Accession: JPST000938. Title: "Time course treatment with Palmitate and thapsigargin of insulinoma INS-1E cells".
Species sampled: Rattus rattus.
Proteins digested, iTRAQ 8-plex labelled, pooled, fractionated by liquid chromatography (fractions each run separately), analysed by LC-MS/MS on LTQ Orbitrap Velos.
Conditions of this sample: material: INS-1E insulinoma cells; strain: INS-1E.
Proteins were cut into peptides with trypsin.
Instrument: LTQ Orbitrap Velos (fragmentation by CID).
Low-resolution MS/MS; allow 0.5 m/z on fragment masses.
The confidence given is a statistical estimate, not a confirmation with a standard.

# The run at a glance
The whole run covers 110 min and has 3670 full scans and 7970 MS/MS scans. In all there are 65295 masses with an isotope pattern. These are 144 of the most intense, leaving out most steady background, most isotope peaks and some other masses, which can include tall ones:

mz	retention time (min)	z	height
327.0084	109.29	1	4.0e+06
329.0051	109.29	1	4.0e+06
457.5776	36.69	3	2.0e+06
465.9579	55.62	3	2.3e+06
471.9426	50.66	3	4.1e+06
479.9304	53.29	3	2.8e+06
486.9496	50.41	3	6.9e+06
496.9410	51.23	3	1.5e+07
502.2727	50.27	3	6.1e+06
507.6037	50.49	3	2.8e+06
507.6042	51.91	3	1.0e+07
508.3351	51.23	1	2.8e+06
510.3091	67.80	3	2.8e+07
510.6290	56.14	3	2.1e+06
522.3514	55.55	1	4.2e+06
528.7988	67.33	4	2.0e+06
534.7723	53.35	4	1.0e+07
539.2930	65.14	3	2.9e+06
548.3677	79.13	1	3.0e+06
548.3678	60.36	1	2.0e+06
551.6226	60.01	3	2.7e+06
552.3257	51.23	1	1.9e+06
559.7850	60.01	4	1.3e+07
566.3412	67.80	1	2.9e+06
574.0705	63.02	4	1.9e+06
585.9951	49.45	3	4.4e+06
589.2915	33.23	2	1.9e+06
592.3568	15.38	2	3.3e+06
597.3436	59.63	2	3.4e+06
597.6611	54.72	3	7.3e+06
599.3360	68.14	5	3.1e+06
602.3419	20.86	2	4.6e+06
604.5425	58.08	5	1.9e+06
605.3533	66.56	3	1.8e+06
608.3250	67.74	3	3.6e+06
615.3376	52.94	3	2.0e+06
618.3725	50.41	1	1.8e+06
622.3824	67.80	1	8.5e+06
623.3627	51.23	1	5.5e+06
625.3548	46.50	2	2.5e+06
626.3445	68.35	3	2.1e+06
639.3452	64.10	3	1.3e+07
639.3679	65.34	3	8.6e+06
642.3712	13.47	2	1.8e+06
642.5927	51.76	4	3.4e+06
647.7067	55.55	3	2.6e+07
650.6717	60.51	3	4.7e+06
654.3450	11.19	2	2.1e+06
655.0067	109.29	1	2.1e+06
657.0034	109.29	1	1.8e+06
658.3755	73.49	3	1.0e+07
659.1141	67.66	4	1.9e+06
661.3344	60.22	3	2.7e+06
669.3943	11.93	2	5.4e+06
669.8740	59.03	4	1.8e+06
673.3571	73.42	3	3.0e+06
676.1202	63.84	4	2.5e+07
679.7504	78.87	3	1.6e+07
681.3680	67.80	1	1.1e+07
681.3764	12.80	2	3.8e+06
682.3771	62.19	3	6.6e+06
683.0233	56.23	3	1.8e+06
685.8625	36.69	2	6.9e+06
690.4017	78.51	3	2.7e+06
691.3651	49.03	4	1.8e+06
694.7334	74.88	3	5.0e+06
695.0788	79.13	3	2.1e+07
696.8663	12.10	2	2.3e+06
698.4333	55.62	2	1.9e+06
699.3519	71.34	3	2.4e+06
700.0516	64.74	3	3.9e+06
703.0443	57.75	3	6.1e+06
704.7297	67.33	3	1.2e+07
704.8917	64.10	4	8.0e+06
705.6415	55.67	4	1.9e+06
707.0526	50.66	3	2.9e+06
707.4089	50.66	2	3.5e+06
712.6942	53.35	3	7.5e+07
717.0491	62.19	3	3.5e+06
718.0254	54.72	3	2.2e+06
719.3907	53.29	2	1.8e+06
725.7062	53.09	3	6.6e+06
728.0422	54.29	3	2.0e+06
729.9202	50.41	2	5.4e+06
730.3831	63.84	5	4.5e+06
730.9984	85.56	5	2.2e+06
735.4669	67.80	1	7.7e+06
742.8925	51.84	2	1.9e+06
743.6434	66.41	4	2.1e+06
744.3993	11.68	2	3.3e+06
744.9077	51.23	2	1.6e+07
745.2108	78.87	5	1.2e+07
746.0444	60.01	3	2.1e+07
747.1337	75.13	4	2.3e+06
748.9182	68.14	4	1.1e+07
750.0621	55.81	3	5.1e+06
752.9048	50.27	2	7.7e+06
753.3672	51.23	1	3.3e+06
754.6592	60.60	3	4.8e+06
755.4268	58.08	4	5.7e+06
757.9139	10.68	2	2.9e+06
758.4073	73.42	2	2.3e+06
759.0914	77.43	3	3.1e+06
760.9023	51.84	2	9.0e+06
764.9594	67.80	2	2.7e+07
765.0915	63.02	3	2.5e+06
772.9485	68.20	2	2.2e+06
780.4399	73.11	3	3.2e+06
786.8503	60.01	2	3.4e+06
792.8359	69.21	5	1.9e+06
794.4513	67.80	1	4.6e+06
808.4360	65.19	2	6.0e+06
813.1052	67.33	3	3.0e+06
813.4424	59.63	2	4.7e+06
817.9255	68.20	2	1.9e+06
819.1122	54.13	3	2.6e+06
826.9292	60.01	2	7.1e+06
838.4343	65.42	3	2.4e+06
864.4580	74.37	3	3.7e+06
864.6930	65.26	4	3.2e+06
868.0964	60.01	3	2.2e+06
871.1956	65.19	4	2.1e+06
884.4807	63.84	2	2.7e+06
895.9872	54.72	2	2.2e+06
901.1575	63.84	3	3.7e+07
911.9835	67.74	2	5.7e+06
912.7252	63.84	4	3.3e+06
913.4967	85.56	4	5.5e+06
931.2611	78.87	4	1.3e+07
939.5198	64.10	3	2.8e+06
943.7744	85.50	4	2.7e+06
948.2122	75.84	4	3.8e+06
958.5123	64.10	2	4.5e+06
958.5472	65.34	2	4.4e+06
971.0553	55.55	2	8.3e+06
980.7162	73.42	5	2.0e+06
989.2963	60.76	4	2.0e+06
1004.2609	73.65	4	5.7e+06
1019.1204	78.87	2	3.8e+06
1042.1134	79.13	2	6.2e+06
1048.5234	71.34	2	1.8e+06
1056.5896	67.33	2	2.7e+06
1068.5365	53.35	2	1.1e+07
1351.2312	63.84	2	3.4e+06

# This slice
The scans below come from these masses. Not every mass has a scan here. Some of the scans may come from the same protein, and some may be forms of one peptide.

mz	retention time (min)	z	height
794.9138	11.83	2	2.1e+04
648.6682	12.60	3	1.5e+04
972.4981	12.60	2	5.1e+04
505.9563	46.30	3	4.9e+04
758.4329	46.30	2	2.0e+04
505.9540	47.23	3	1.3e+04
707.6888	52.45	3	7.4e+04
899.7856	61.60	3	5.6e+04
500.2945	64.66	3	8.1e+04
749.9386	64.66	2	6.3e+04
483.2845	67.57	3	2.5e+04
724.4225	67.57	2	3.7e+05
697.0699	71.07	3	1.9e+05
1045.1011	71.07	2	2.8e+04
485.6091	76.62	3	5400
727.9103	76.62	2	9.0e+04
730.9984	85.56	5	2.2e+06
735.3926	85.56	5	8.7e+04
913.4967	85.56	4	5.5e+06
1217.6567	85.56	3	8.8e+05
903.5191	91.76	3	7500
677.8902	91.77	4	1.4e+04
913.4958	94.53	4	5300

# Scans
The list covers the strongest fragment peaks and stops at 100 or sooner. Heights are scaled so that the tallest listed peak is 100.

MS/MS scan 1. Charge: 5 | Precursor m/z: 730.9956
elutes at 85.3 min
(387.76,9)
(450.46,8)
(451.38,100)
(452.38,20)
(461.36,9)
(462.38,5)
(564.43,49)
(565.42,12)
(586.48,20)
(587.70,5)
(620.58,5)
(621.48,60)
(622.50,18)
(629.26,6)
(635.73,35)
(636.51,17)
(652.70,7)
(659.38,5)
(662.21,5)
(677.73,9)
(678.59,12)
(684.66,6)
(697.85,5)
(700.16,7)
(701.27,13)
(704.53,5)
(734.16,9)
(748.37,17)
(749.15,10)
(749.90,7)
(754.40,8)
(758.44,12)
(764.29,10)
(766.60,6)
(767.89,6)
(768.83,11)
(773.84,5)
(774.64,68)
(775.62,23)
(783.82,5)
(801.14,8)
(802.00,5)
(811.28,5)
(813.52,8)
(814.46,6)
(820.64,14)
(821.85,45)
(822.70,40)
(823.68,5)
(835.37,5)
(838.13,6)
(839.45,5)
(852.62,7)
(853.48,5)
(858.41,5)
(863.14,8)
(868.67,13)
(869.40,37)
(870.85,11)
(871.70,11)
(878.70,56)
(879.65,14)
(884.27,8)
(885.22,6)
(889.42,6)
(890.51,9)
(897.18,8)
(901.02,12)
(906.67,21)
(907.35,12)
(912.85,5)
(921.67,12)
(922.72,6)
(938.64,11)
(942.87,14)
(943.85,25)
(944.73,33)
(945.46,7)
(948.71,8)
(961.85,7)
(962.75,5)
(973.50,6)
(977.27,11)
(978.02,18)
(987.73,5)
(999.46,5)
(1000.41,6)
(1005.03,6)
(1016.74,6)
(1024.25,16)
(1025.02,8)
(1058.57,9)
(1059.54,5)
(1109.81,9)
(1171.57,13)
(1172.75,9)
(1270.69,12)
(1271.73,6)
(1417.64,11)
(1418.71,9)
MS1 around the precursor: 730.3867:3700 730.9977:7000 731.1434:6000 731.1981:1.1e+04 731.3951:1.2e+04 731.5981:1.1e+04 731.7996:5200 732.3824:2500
Fragment matches: 451.38 y1, 564.43 y2, 621.48 y3, 884.27 y13²⁺, 948.71 y14²⁺, 1005.03 y15²⁺, 635.73 b9²⁺, 821.85 b12²⁺, 878.70 b13²⁺, 1016.74 b15²⁺, 1109.81 b17²⁺, 704.53 y4-H2O, 748.37 b11²⁺ or b4, 452.38 y1 M+1, 565.42 y2 M+1, 622.50 y3 M+1
Possible sequences:
* (+304.21)-QFAPIHAEAPEFIEM(+15.99)SVEQEILVTGIK(+304.21) [0.99]

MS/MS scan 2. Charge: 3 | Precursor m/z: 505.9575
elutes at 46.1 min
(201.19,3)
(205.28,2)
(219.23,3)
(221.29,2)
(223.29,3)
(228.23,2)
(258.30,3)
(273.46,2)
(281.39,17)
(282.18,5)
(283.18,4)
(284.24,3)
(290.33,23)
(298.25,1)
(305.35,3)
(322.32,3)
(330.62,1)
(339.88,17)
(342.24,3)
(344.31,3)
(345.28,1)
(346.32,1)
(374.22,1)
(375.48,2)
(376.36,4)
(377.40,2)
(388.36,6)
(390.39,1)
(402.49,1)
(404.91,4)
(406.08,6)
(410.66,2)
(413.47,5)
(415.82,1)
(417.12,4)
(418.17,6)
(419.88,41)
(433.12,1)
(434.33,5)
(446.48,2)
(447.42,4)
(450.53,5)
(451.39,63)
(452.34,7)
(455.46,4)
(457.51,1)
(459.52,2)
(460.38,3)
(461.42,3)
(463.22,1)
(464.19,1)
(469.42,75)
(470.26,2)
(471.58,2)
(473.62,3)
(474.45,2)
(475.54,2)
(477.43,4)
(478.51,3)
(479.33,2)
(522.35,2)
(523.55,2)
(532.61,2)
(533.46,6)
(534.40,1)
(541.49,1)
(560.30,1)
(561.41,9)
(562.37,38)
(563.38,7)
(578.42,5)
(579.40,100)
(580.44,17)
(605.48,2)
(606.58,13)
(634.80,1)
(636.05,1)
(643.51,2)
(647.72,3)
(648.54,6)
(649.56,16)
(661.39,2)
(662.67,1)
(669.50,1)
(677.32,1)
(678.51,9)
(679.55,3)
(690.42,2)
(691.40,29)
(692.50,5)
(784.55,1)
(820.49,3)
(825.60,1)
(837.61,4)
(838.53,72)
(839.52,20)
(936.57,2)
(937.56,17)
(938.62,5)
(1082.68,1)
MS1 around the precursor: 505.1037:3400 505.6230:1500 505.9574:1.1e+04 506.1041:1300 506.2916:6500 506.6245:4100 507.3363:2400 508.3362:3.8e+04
Fragment matches: 451.39 y1, 579.40 y2, 290.33 y2²⁺, 678.51 y3, 339.88 y3²⁺, 413.47 y4²⁺, 562.37 b2, 691.40 b3, 838.53 b4, 419.88 b4²⁺, 937.56 b5, 469.42 b5²⁺, 561.41 y2-H2O, 820.49 b4-H2O, 452.34 y1 M+1, 563.38 b2 M+1, 580.44 y2 M+1, 679.55 y3 M+1, 692.50 b3 M+1, 839.52 b4 M+1, 938.62 b5 M+1
Possible sequences:
* (+304.21)-EQEFVQK(+304.21) [0.99]

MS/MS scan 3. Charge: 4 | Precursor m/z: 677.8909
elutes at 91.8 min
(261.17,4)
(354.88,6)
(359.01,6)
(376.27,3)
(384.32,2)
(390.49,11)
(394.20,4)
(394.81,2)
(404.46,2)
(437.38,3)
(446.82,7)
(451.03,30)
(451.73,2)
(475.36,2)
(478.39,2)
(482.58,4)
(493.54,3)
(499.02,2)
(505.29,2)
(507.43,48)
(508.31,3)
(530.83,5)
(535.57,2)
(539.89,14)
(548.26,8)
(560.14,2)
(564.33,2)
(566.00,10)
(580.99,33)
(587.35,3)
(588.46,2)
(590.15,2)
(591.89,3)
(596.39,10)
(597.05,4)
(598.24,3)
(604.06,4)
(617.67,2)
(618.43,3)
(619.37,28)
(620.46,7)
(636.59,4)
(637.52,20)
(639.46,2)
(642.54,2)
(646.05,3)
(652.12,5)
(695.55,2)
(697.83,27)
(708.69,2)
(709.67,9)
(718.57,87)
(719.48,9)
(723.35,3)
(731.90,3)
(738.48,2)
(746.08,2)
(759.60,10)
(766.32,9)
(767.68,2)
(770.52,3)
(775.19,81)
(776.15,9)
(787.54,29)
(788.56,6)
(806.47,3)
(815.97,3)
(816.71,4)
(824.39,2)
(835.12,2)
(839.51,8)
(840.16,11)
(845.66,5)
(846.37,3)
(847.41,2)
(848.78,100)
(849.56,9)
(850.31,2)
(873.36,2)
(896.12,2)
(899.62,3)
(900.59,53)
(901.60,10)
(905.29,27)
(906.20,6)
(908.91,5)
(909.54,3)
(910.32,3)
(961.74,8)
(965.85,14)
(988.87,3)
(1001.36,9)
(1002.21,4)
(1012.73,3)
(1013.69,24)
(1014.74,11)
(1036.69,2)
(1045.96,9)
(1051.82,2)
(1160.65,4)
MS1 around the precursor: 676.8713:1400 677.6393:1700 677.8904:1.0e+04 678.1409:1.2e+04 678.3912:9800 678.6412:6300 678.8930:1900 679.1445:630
Fragment matches: 390.49 y4²⁺, 539.89 y7²⁺, 596.39 y8²⁺, 718.57 y10²⁺, 775.19 y11²⁺, 848.78 y12²⁺, 905.29 y13²⁺, 961.74 y14²⁺, 1045.96 y16²⁺, 697.83 y16³⁺, 548.26 b2, 619.37 b3, 787.54 b5, 900.59 b6, 451.03 b6²⁺, 1013.69 b7, 507.43 b7²⁺, 1160.65 b8, 580.99 b8²⁺, 637.52 b9²⁺, 965.85 b15²⁺, 1001.36 b16²⁺, 709.67 y10-H2O²⁺, 839.51 y12-H2O²⁺, 759.60 b11²⁺ or a5, 620.46 b3 M+1, 788.56 b5 M+1, 901.60 b6 M+1, 1014.74 b7 M+1
Possible sequences:
* (+304.21)-ENAPAIIFIDEIDAIATK(+304.21)R [0.99]

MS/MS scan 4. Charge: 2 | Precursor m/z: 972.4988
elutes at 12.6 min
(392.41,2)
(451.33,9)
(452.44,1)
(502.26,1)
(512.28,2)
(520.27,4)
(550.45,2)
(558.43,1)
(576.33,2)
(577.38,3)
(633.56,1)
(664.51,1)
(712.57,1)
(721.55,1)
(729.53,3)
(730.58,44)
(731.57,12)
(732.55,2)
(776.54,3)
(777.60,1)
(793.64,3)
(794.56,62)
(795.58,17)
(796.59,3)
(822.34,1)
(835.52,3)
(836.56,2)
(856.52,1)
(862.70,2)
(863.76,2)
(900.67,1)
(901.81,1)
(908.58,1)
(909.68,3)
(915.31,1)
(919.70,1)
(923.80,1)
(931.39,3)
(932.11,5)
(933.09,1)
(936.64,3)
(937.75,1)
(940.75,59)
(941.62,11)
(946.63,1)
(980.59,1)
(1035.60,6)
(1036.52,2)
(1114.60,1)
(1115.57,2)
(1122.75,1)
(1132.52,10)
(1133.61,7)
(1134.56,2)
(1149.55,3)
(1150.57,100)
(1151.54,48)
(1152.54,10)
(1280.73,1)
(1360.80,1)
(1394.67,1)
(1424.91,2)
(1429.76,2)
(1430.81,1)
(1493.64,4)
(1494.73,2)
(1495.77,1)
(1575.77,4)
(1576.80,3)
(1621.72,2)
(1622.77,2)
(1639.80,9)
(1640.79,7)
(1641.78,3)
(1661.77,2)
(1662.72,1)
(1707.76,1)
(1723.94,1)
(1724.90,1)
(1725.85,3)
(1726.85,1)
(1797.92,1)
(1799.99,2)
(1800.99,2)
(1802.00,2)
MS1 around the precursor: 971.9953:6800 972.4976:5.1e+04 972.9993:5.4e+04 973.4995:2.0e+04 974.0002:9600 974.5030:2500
Fragment matches: 451.33 y1, 794.56 y4, 909.68 y5, 1424.91 y11, 520.27 b2, 577.38 b3, 835.52 b6, 1035.60 b8, 1150.57 b9, 1493.64 b12, 776.54 y4-H2O, 1132.52 b9-H2O, 936.64 a7, 452.44 y1 M+1, 777.60 y4-H2O M+1, 795.58 y4 M+1, 836.56 b6 M+1, 1036.52 b8 M+1, 1151.54 b9 M+1, 1494.73 b12 M+1
Possible sequences:
* (+304.21)-SQGSGNEADPM(+15.99)VK(+304.21) [0.99]

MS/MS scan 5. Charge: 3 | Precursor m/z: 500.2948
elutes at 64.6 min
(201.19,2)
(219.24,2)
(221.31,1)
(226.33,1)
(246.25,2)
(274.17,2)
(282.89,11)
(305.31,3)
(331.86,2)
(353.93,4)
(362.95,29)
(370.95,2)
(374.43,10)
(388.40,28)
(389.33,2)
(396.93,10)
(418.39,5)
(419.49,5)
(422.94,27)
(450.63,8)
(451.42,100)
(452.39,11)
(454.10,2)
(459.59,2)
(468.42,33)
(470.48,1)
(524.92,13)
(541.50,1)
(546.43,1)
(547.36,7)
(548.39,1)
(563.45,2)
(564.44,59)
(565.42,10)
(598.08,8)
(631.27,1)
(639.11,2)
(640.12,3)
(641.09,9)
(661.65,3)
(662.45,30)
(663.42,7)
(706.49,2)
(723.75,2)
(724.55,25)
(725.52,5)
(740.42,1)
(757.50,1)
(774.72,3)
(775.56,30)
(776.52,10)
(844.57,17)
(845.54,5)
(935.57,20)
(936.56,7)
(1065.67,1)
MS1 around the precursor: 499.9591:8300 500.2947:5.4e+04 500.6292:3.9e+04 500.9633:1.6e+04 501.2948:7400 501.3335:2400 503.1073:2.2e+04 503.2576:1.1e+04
Fragment matches: 451.42 y1, 564.44 y2, 282.89 y2²⁺, 724.55 y3, 362.95 y3²⁺, 418.39 b1, 662.45 b3, 775.56 b4, 388.40 b4²⁺, 935.57 b5, 468.42 b5²⁺, 524.92 b6²⁺, 452.39 y1 M+1, 565.42 y2 M+1, 663.42 b3 M+1, 725.52 y3 M+1, 776.52 b4 M+1, 936.56 b5 M+1
Possible sequences:
* (+304.21)-LEDIC(+57.02)LK(+304.21) [0.99]

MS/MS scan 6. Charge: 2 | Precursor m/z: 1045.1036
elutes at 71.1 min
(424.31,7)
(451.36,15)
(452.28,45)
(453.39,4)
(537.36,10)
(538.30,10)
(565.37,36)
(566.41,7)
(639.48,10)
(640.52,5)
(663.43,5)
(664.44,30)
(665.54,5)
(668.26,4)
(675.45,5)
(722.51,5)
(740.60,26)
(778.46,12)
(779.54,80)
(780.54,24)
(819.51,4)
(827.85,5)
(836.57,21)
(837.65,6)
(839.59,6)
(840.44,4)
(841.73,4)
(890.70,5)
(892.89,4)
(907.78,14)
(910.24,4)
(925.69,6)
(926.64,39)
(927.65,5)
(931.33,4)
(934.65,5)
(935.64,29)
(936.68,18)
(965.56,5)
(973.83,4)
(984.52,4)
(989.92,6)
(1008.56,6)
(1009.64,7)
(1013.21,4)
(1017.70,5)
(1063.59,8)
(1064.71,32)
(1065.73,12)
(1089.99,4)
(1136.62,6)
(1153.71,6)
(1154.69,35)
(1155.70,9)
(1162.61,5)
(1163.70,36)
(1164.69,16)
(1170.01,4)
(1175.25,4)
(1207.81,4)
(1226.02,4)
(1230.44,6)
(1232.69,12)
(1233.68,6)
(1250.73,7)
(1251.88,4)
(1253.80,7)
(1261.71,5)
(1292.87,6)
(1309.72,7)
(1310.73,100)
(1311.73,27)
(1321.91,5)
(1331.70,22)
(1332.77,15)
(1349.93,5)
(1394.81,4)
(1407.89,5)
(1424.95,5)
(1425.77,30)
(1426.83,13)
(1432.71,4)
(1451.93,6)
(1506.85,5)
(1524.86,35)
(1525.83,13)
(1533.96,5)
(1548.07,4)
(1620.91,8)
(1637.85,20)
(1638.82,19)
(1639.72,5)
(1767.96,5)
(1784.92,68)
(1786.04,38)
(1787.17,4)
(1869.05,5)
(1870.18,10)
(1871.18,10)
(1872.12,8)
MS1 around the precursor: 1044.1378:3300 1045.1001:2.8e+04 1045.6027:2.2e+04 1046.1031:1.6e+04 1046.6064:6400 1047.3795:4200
Fragment matches: 451.36 y1, 639.48 y3, 740.60 y4, 839.59 y5, 926.64 y6, 1154.69 y8, 1253.80 y9, 1310.73 y10, 1425.77 y11, 1524.86 y12, 1637.85 y13, 452.28 b1, 565.37 b2, 664.44 b3, 779.54 b4, 836.57 b5, 935.64 b6, 1064.71 b7, 1163.70 b8, 1250.73 b9, 1349.93 b10, 722.51 y4-H2O, 1008.56 y7-NH3, 1136.62 y8-H2O, 1407.89 y11-H2O, 1506.85 y12-H2O, 1232.69 b9-H2O, 1331.70 b10-H2O, 1533.96 b12-H2O, 424.31 a1, 537.36 a2, 1620.91 b13-H2O or y13-NH3, 453.39 b1 M+1, 566.41 b2 M+1, 640.52 y3 M+1, 665.54 b3 M+1, 780.54 b4 M+1, 837.65 b5 M+1, 927.65 y6 M+1, 936.68 b6 M+1, 1065.73 b7 M+1, 1155.70 y8 M+1, 1164.69 b8 M+1, 1233.68 b9-H2O M+1, 1251.88 b9 M+1, 1311.73 y10 M+1, 1332.77 b10-H2O M+1, 1426.83 y11 M+1, 1525.83 y12 M+1
Possible sequences:
* (+304.21)-FIVDGVEVSVTTSK(+304.21) [0.99]

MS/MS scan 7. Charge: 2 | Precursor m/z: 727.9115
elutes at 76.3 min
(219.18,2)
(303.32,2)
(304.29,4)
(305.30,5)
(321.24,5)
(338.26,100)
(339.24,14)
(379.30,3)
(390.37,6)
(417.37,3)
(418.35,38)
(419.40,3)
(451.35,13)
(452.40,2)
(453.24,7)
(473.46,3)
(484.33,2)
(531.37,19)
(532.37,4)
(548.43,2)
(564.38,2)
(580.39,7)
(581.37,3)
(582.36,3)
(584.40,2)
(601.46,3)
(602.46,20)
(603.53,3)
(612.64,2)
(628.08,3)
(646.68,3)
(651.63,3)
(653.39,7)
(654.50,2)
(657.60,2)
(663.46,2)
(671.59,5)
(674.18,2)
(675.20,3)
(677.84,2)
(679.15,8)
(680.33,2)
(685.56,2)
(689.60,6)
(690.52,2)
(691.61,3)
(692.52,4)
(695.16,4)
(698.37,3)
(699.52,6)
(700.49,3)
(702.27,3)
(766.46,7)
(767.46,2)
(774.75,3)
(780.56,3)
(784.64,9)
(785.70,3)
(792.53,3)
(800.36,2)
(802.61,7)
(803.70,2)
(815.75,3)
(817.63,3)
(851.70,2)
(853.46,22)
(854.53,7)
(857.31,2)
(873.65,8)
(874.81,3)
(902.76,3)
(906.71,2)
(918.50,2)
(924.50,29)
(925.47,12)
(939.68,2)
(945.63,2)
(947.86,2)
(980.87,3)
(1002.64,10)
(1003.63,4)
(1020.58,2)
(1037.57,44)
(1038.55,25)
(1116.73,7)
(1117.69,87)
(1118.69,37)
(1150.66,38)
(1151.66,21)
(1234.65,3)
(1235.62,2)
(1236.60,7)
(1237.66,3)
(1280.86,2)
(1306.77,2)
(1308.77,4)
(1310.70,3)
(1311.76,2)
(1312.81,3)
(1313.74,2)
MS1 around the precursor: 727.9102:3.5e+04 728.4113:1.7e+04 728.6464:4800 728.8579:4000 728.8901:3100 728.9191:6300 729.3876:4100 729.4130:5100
Fragment matches: 338.26 y2, 453.24 y3, 582.36 y4, 653.39 y5, 766.46 y6, 853.46 y7, 924.50 y8, 1037.57 y9, 418.35 b1, 531.37 b2, 602.46 b3, 689.60 b4, 802.61 b5, 873.65 b6, 1002.64 b7, 1117.69 b8, 1280.86 b9, 321.24 y2-NH3, 564.38 y4-H2O, 1020.58 y9-NH3, 584.40 b3-H2O, 784.64 b5-H2O, 390.37 a1, 419.40 b1 M+1, 532.37 b2 M+1, 603.53 b3 M+1, 654.50 y5 M+1, 690.52 b4 M+1, 767.46 y6 M+1, 785.70 b5-H2O M+1, 803.70 b5 M+1, 854.53 y7 M+1, 874.81 b6 M+1, 925.47 y8 M+1, 1003.63 b7 M+1, 1038.55 y9 M+1, 1118.69 b8 M+1
Possible sequences:
* (+304.21)-LLASIAEDYR [0.99]

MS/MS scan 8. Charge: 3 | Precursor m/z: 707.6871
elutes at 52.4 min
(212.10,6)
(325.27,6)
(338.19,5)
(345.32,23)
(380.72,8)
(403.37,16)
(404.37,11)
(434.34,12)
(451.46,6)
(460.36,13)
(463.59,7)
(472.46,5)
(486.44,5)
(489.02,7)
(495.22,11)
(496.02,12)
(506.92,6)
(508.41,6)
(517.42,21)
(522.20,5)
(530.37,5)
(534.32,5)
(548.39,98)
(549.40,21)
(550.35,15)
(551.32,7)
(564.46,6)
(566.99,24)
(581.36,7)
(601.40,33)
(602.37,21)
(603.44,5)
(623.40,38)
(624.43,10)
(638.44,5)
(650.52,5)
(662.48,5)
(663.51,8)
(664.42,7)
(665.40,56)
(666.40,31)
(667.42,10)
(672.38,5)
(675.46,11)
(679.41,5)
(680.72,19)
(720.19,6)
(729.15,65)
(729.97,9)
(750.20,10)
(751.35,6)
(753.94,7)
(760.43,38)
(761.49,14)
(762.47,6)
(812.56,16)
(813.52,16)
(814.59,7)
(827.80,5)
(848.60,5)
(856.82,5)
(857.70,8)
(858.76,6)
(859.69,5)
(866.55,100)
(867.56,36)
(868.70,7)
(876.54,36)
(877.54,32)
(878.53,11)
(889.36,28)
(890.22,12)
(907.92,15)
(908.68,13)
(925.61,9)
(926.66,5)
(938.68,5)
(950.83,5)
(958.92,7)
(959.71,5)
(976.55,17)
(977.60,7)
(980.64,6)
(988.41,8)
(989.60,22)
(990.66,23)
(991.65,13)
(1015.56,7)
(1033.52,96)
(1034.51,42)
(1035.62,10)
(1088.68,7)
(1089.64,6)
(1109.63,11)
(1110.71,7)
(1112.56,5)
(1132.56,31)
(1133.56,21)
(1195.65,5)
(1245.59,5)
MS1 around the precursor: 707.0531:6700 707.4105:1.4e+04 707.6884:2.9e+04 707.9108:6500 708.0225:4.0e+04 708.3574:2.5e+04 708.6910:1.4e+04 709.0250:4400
Fragment matches: 345.32 y3, 460.36 y4, 623.40 y5, 760.43 y6, 380.72 y6²⁺, 976.55 y8, 489.02 y8²⁺, 1033.52 y9, 517.42 y9²⁺, 1132.56 y10, 566.99 y10²⁺, 1245.59 y11, 729.15 y13²⁺, 876.54 b5, 989.60 b6, 1088.68 b7, 750.20 b11²⁺, 938.68 b14²⁺, 1015.56 y9-H2O, 889.36 y7 or b13²⁺, 624.43 y5 M+1, 977.60 y8 M+1, 1034.51 y9 M+1, 1089.64 b7 M+1, 1133.56 y10 M+1
Possible sequences:
* (+304.21)-IMDPN(+0.98)IVGSEHYDVAR [0.85]
* something unlisted [0.15]

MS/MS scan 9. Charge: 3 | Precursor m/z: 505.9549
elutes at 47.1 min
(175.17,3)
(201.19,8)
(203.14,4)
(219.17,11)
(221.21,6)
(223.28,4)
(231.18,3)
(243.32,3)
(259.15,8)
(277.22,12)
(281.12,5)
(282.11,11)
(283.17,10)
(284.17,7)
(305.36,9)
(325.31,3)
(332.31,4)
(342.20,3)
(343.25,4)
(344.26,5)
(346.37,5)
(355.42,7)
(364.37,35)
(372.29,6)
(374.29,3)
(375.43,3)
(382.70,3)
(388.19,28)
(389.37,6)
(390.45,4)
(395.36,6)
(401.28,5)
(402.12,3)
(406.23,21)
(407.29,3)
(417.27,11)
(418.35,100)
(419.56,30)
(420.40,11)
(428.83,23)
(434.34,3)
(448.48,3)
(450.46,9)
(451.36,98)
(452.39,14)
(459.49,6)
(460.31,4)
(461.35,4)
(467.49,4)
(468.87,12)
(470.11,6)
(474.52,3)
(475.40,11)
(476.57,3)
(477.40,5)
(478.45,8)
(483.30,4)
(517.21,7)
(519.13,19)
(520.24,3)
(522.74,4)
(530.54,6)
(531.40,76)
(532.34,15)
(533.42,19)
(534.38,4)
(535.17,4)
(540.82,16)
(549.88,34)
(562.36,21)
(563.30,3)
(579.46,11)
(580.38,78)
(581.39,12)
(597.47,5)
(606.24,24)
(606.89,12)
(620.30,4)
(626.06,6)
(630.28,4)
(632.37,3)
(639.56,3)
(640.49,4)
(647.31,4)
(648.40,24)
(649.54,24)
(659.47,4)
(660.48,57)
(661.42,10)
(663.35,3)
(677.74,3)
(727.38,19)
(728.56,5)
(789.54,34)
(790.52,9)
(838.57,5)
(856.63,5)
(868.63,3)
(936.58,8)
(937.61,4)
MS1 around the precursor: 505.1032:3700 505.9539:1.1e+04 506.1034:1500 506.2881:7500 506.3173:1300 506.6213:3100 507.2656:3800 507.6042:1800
Fragment matches: 451.36 y1, 580.38 y2, 727.38 y3, 364.37 y3²⁺, 428.83 y4²⁺, 549.88 y6²⁺, 418.35 b1, 531.40 b2, 660.48 b3, 789.54 b4, 936.58 b5, 468.87 b5²⁺, 533.42 b6²⁺, 434.34 y1-NH3, 562.36 y2-H2O, 540.82 y6-H2O²⁺, 452.39 y1 M+1, 532.34 b2 M+1, 563.30 y2-H2O M+1, 581.39 y2 M+1, 661.42 b3 M+1, 728.56 y3 M+1, 790.52 b4 M+1, 937.61 b5 M+1
Possible sequences:
* (+304.21)-ILEEM(+15.99)EK(+304.21) [0.85]
* (+304.21)-LLEEM(+15.99)EK(+304.21) [0.10]
I/L variants: identical fragment masses.

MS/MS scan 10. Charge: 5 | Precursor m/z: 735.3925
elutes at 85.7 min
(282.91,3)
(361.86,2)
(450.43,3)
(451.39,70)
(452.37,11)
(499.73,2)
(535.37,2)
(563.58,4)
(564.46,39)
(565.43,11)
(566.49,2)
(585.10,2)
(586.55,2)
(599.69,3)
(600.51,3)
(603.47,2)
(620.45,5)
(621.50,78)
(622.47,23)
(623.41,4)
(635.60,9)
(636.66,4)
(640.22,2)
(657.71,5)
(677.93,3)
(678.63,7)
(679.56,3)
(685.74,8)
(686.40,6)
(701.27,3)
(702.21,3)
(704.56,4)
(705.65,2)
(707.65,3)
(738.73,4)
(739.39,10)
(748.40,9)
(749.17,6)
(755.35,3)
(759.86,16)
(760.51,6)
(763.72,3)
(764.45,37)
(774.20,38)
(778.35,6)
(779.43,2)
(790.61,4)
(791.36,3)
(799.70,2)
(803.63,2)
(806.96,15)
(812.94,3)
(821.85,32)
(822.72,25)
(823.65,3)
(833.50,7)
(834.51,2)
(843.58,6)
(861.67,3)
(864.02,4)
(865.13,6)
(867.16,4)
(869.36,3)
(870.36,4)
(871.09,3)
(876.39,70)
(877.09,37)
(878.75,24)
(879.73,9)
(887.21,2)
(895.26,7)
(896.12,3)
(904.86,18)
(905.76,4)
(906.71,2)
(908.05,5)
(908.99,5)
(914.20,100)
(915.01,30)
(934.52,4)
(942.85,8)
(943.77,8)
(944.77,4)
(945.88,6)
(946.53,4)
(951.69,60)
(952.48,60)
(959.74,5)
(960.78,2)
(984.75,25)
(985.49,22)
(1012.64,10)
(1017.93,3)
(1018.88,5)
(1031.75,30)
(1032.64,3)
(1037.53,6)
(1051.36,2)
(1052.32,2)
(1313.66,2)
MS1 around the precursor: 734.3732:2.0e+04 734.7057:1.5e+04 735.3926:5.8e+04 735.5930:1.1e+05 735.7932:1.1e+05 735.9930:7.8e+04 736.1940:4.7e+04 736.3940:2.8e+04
Compared with scan 1, this peptide measures about 21.98 Da heavier. Shared peaks include scan 1's b9²⁺, b13²⁺, y1, y2 and y3. Moved by the same mass, divided by the ion's charge: scan 1's y13²⁺ to 895.26, y14²⁺ to 959.74.
Fragment matches: 451.39 y1, 564.46 y2, 621.50 y3, 895.26 y13²⁺, 959.74 y14²⁺, 861.67 b5, 635.60 b9²⁺, 878.75 b13²⁺, 704.56 y4-H2O, 803.63 y5-H2O, 843.58 b5-H2O, 748.40 b4 or b11²⁺, 452.37 y1 M+1, 565.43 y2 M+1, 622.47 y3 M+1
Possible sequences:
* (+304.21)-QFAPIHAEAPEFIEM(+15.99)SVEQEILVTGIK(+304.21) plus a sodium ion in place of a proton (+21.982 Da), site not determined [0.85]
* something unlisted [0.15]

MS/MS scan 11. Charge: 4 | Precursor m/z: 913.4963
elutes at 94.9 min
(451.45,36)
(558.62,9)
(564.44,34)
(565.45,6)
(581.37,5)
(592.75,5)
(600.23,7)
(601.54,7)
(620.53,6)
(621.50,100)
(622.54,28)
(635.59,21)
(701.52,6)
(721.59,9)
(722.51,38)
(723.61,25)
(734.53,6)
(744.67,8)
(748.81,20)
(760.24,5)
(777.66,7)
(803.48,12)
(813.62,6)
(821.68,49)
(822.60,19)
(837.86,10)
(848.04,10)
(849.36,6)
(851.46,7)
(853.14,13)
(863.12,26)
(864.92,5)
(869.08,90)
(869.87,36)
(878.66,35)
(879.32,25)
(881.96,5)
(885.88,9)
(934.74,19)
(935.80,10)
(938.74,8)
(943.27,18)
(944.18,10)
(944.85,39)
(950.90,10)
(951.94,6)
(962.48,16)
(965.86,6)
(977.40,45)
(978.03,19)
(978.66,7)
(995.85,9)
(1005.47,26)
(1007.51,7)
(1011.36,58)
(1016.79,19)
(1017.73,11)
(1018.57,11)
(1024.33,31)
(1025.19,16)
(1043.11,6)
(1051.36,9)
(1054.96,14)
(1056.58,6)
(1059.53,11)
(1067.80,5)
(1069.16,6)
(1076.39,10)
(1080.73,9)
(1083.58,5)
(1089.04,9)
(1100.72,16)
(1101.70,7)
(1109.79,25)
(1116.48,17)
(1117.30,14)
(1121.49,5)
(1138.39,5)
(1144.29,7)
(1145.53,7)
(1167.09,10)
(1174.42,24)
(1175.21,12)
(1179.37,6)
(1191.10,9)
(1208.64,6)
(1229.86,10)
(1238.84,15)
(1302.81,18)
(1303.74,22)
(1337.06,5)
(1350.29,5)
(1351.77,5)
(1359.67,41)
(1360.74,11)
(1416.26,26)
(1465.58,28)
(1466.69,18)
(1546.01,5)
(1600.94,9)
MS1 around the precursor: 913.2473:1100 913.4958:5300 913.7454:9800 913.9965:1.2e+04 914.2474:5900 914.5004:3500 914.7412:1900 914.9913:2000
The same neutral mass as scan 1, in a different charge state, but 10 min later. Recurring here: that scan's b9²⁺, b13²⁺, b15²⁺, b17²⁺, y1, y2, y3 and y15²⁺.
Fragment matches: 451.45 y1, 564.44 y2, 621.50 y3, 722.51 y4, 821.68 y5, 934.74 y6, 1005.47 y15²⁺, 635.59 b9²⁺, 878.66 b13²⁺, 943.27 b14²⁺, 1016.79 b15²⁺, 1109.79 b17²⁺, 1174.42 b18²⁺, 1302.81 b20²⁺, 1359.67 b21²⁺, 1465.58 b23²⁺, 1051.36 b16-H2O²⁺, 1100.72 b17-H2O²⁺, 1350.29 b21-H2O²⁺, 1600.94 b26²⁺ or y26-H2O²⁺, 565.45 y2 M+1, 622.54 y3 M+1, 822.60 y5 M+1, 935.80 y6 M+1
Possible sequences:
* (+304.21)-QFAPIHAEAPEFIEM(+15.99)SVEQEILVTGIK(+304.21) [0.99]

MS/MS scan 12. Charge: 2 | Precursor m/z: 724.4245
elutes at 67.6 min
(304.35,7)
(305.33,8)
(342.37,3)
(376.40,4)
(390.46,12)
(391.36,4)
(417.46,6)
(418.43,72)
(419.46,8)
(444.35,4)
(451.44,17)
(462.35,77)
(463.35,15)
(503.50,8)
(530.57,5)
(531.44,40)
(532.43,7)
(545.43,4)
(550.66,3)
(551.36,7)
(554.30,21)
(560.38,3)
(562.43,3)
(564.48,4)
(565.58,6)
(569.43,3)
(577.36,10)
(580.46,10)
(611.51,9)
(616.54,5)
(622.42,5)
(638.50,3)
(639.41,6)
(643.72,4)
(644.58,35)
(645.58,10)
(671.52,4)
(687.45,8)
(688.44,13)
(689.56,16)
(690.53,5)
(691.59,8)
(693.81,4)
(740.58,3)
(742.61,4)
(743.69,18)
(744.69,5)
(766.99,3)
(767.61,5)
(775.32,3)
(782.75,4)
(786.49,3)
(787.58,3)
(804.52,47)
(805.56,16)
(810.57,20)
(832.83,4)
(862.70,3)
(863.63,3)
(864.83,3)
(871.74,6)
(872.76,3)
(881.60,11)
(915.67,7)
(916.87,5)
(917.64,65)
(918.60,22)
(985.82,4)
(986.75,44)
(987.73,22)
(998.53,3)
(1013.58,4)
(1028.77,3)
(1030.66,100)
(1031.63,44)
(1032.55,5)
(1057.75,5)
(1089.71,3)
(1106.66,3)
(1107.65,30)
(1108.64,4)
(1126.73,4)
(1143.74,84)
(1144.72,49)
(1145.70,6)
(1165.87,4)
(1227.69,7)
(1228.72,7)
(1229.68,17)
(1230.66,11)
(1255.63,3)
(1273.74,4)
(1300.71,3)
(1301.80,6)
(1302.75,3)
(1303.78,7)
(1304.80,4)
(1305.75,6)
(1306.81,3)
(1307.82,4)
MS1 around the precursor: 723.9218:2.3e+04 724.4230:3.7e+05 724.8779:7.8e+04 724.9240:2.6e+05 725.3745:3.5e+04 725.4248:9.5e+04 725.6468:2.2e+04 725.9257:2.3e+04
Fragment matches: 304.35 y2, 462.35 y4, 577.36 y5, 804.52 y7, 917.64 y8, 1030.66 y9, 418.43 b1, 531.44 b2, 644.58 b3, 743.69 b4, 871.74 b5, 986.75 b6, 1057.75 b7, 444.35 y4-H2O, 560.38 y5-NH3, 687.45 y6-H2O, 688.44 y6-NH3, 786.49 y7-H2O, 1126.73 b8-H2O, 390.46 a1, 503.50 a2, 616.54 a3, 419.46 b1 M+1, 463.35 y4 M+1, 532.43 b2 M+1, 645.58 b3 M+1, 744.69 b4 M+1, 805.56 y7 M+1, 872.76 b5 M+1, 918.60 y8 M+1, 987.73 b6 M+1, 1031.63 y9 M+1
Possible sequences:
* (+304.21)-LLLVQDASER [0.99]

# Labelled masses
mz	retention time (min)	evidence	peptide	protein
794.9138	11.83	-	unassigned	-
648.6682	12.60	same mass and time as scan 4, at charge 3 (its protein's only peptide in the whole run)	(+304.21)-SQGSGNEADPM(+15.99)VK(+304.21)	Spats2l (rests on one peptide)
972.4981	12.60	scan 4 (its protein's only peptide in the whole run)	(+304.21)-SQGSGNEADPM(+15.99)VK(+304.21)	Spats2l (rests on one peptide)
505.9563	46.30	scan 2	(+304.21)-EQEFVQK(+304.21)	Slk
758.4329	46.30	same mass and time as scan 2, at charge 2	(+304.21)-EQEFVQK(+304.21)	Slk
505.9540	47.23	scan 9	(+304.21)-ILEEM(+15.99)EK(+304.21)	Camsap2
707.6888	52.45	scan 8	(+304.21)-IMDPN(+0.98)IVGSEHYDVAR	Atp5f1b
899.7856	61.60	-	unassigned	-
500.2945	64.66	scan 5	(+304.21)-LEDIC(+57.02)LK(+304.21)	Camsap2
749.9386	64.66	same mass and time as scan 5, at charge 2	(+304.21)-LEDIC(+57.02)LK(+304.21)	Camsap2
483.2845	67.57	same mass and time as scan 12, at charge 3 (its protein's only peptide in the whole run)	(+304.21)-LLLVQDASER	Stard3nl (rests on one peptide)
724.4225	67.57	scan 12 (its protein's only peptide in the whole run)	(+304.21)-LLLVQDASER	Stard3nl (rests on one peptide)
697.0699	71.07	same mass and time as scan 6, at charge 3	(+304.21)-FIVDGVEVSVTTSK(+304.21)	Slk
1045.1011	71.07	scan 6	(+304.21)-FIVDGVEVSVTTSK(+304.21)	Slk
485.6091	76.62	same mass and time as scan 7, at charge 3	(+304.21)-LLASIAEDYR	Gapvd1
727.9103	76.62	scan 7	(+304.21)-LLASIAEDYR	Gapvd1
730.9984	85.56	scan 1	(+304.21)-QFAPIHAEAPEFIEM(+15.99)SVEQEILVTGIK(+304.21)	Atp5f1b
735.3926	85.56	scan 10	(+304.21)-QFAPIHAEAPEFIEM(+15.99)SVEQEILVTGIK(+304.21) plus a sodium ion in place of a proton (+21.982 Da), site not determined	Atp5f1b
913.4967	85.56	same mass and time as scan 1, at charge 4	(+304.21)-QFAPIHAEAPEFIEM(+15.99)SVEQEILVTGIK(+304.21)	Atp5f1b
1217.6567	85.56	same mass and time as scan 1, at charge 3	(+304.21)-QFAPIHAEAPEFIEM(+15.99)SVEQEILVTGIK(+304.21)	Atp5f1b
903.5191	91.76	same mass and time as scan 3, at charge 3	(+304.21)-ENAPAIIFIDEIDAIATK(+304.21)R	Psmc4
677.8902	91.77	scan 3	(+304.21)-ENAPAIIFIDEIDAIATK(+304.21)R	Psmc4
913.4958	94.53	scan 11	(+304.21)-QFAPIHAEAPEFIEM(+15.99)SVEQEILVTGIK(+304.21)	Atp5f1b

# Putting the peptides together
- Scans 1, 8, 10 and 11: 2 peptides of ATP synthase F(1) complex catalytic subunit beta, mitochondrial (Atp5f1b, P10719, Rattus norvegicus). These scans cover residues 162-188 and 407-422 of its 529 residues.
- Scans 2 and 6: 2 peptides of STE20-like serine/threonine-protein kinase (Slk, O08815, Rattus norvegicus). These scans cover residues 797-810 and 928-934 of its 1206 residues.
- Scans 5 and 9: 2 peptides of Calmodulin-regulated spectrin-associated protein 2 (Camsap2, D4AEC2, Rattus norvegicus). These scans cover residues 272-278 and 1367-1373 of its 1470 residues.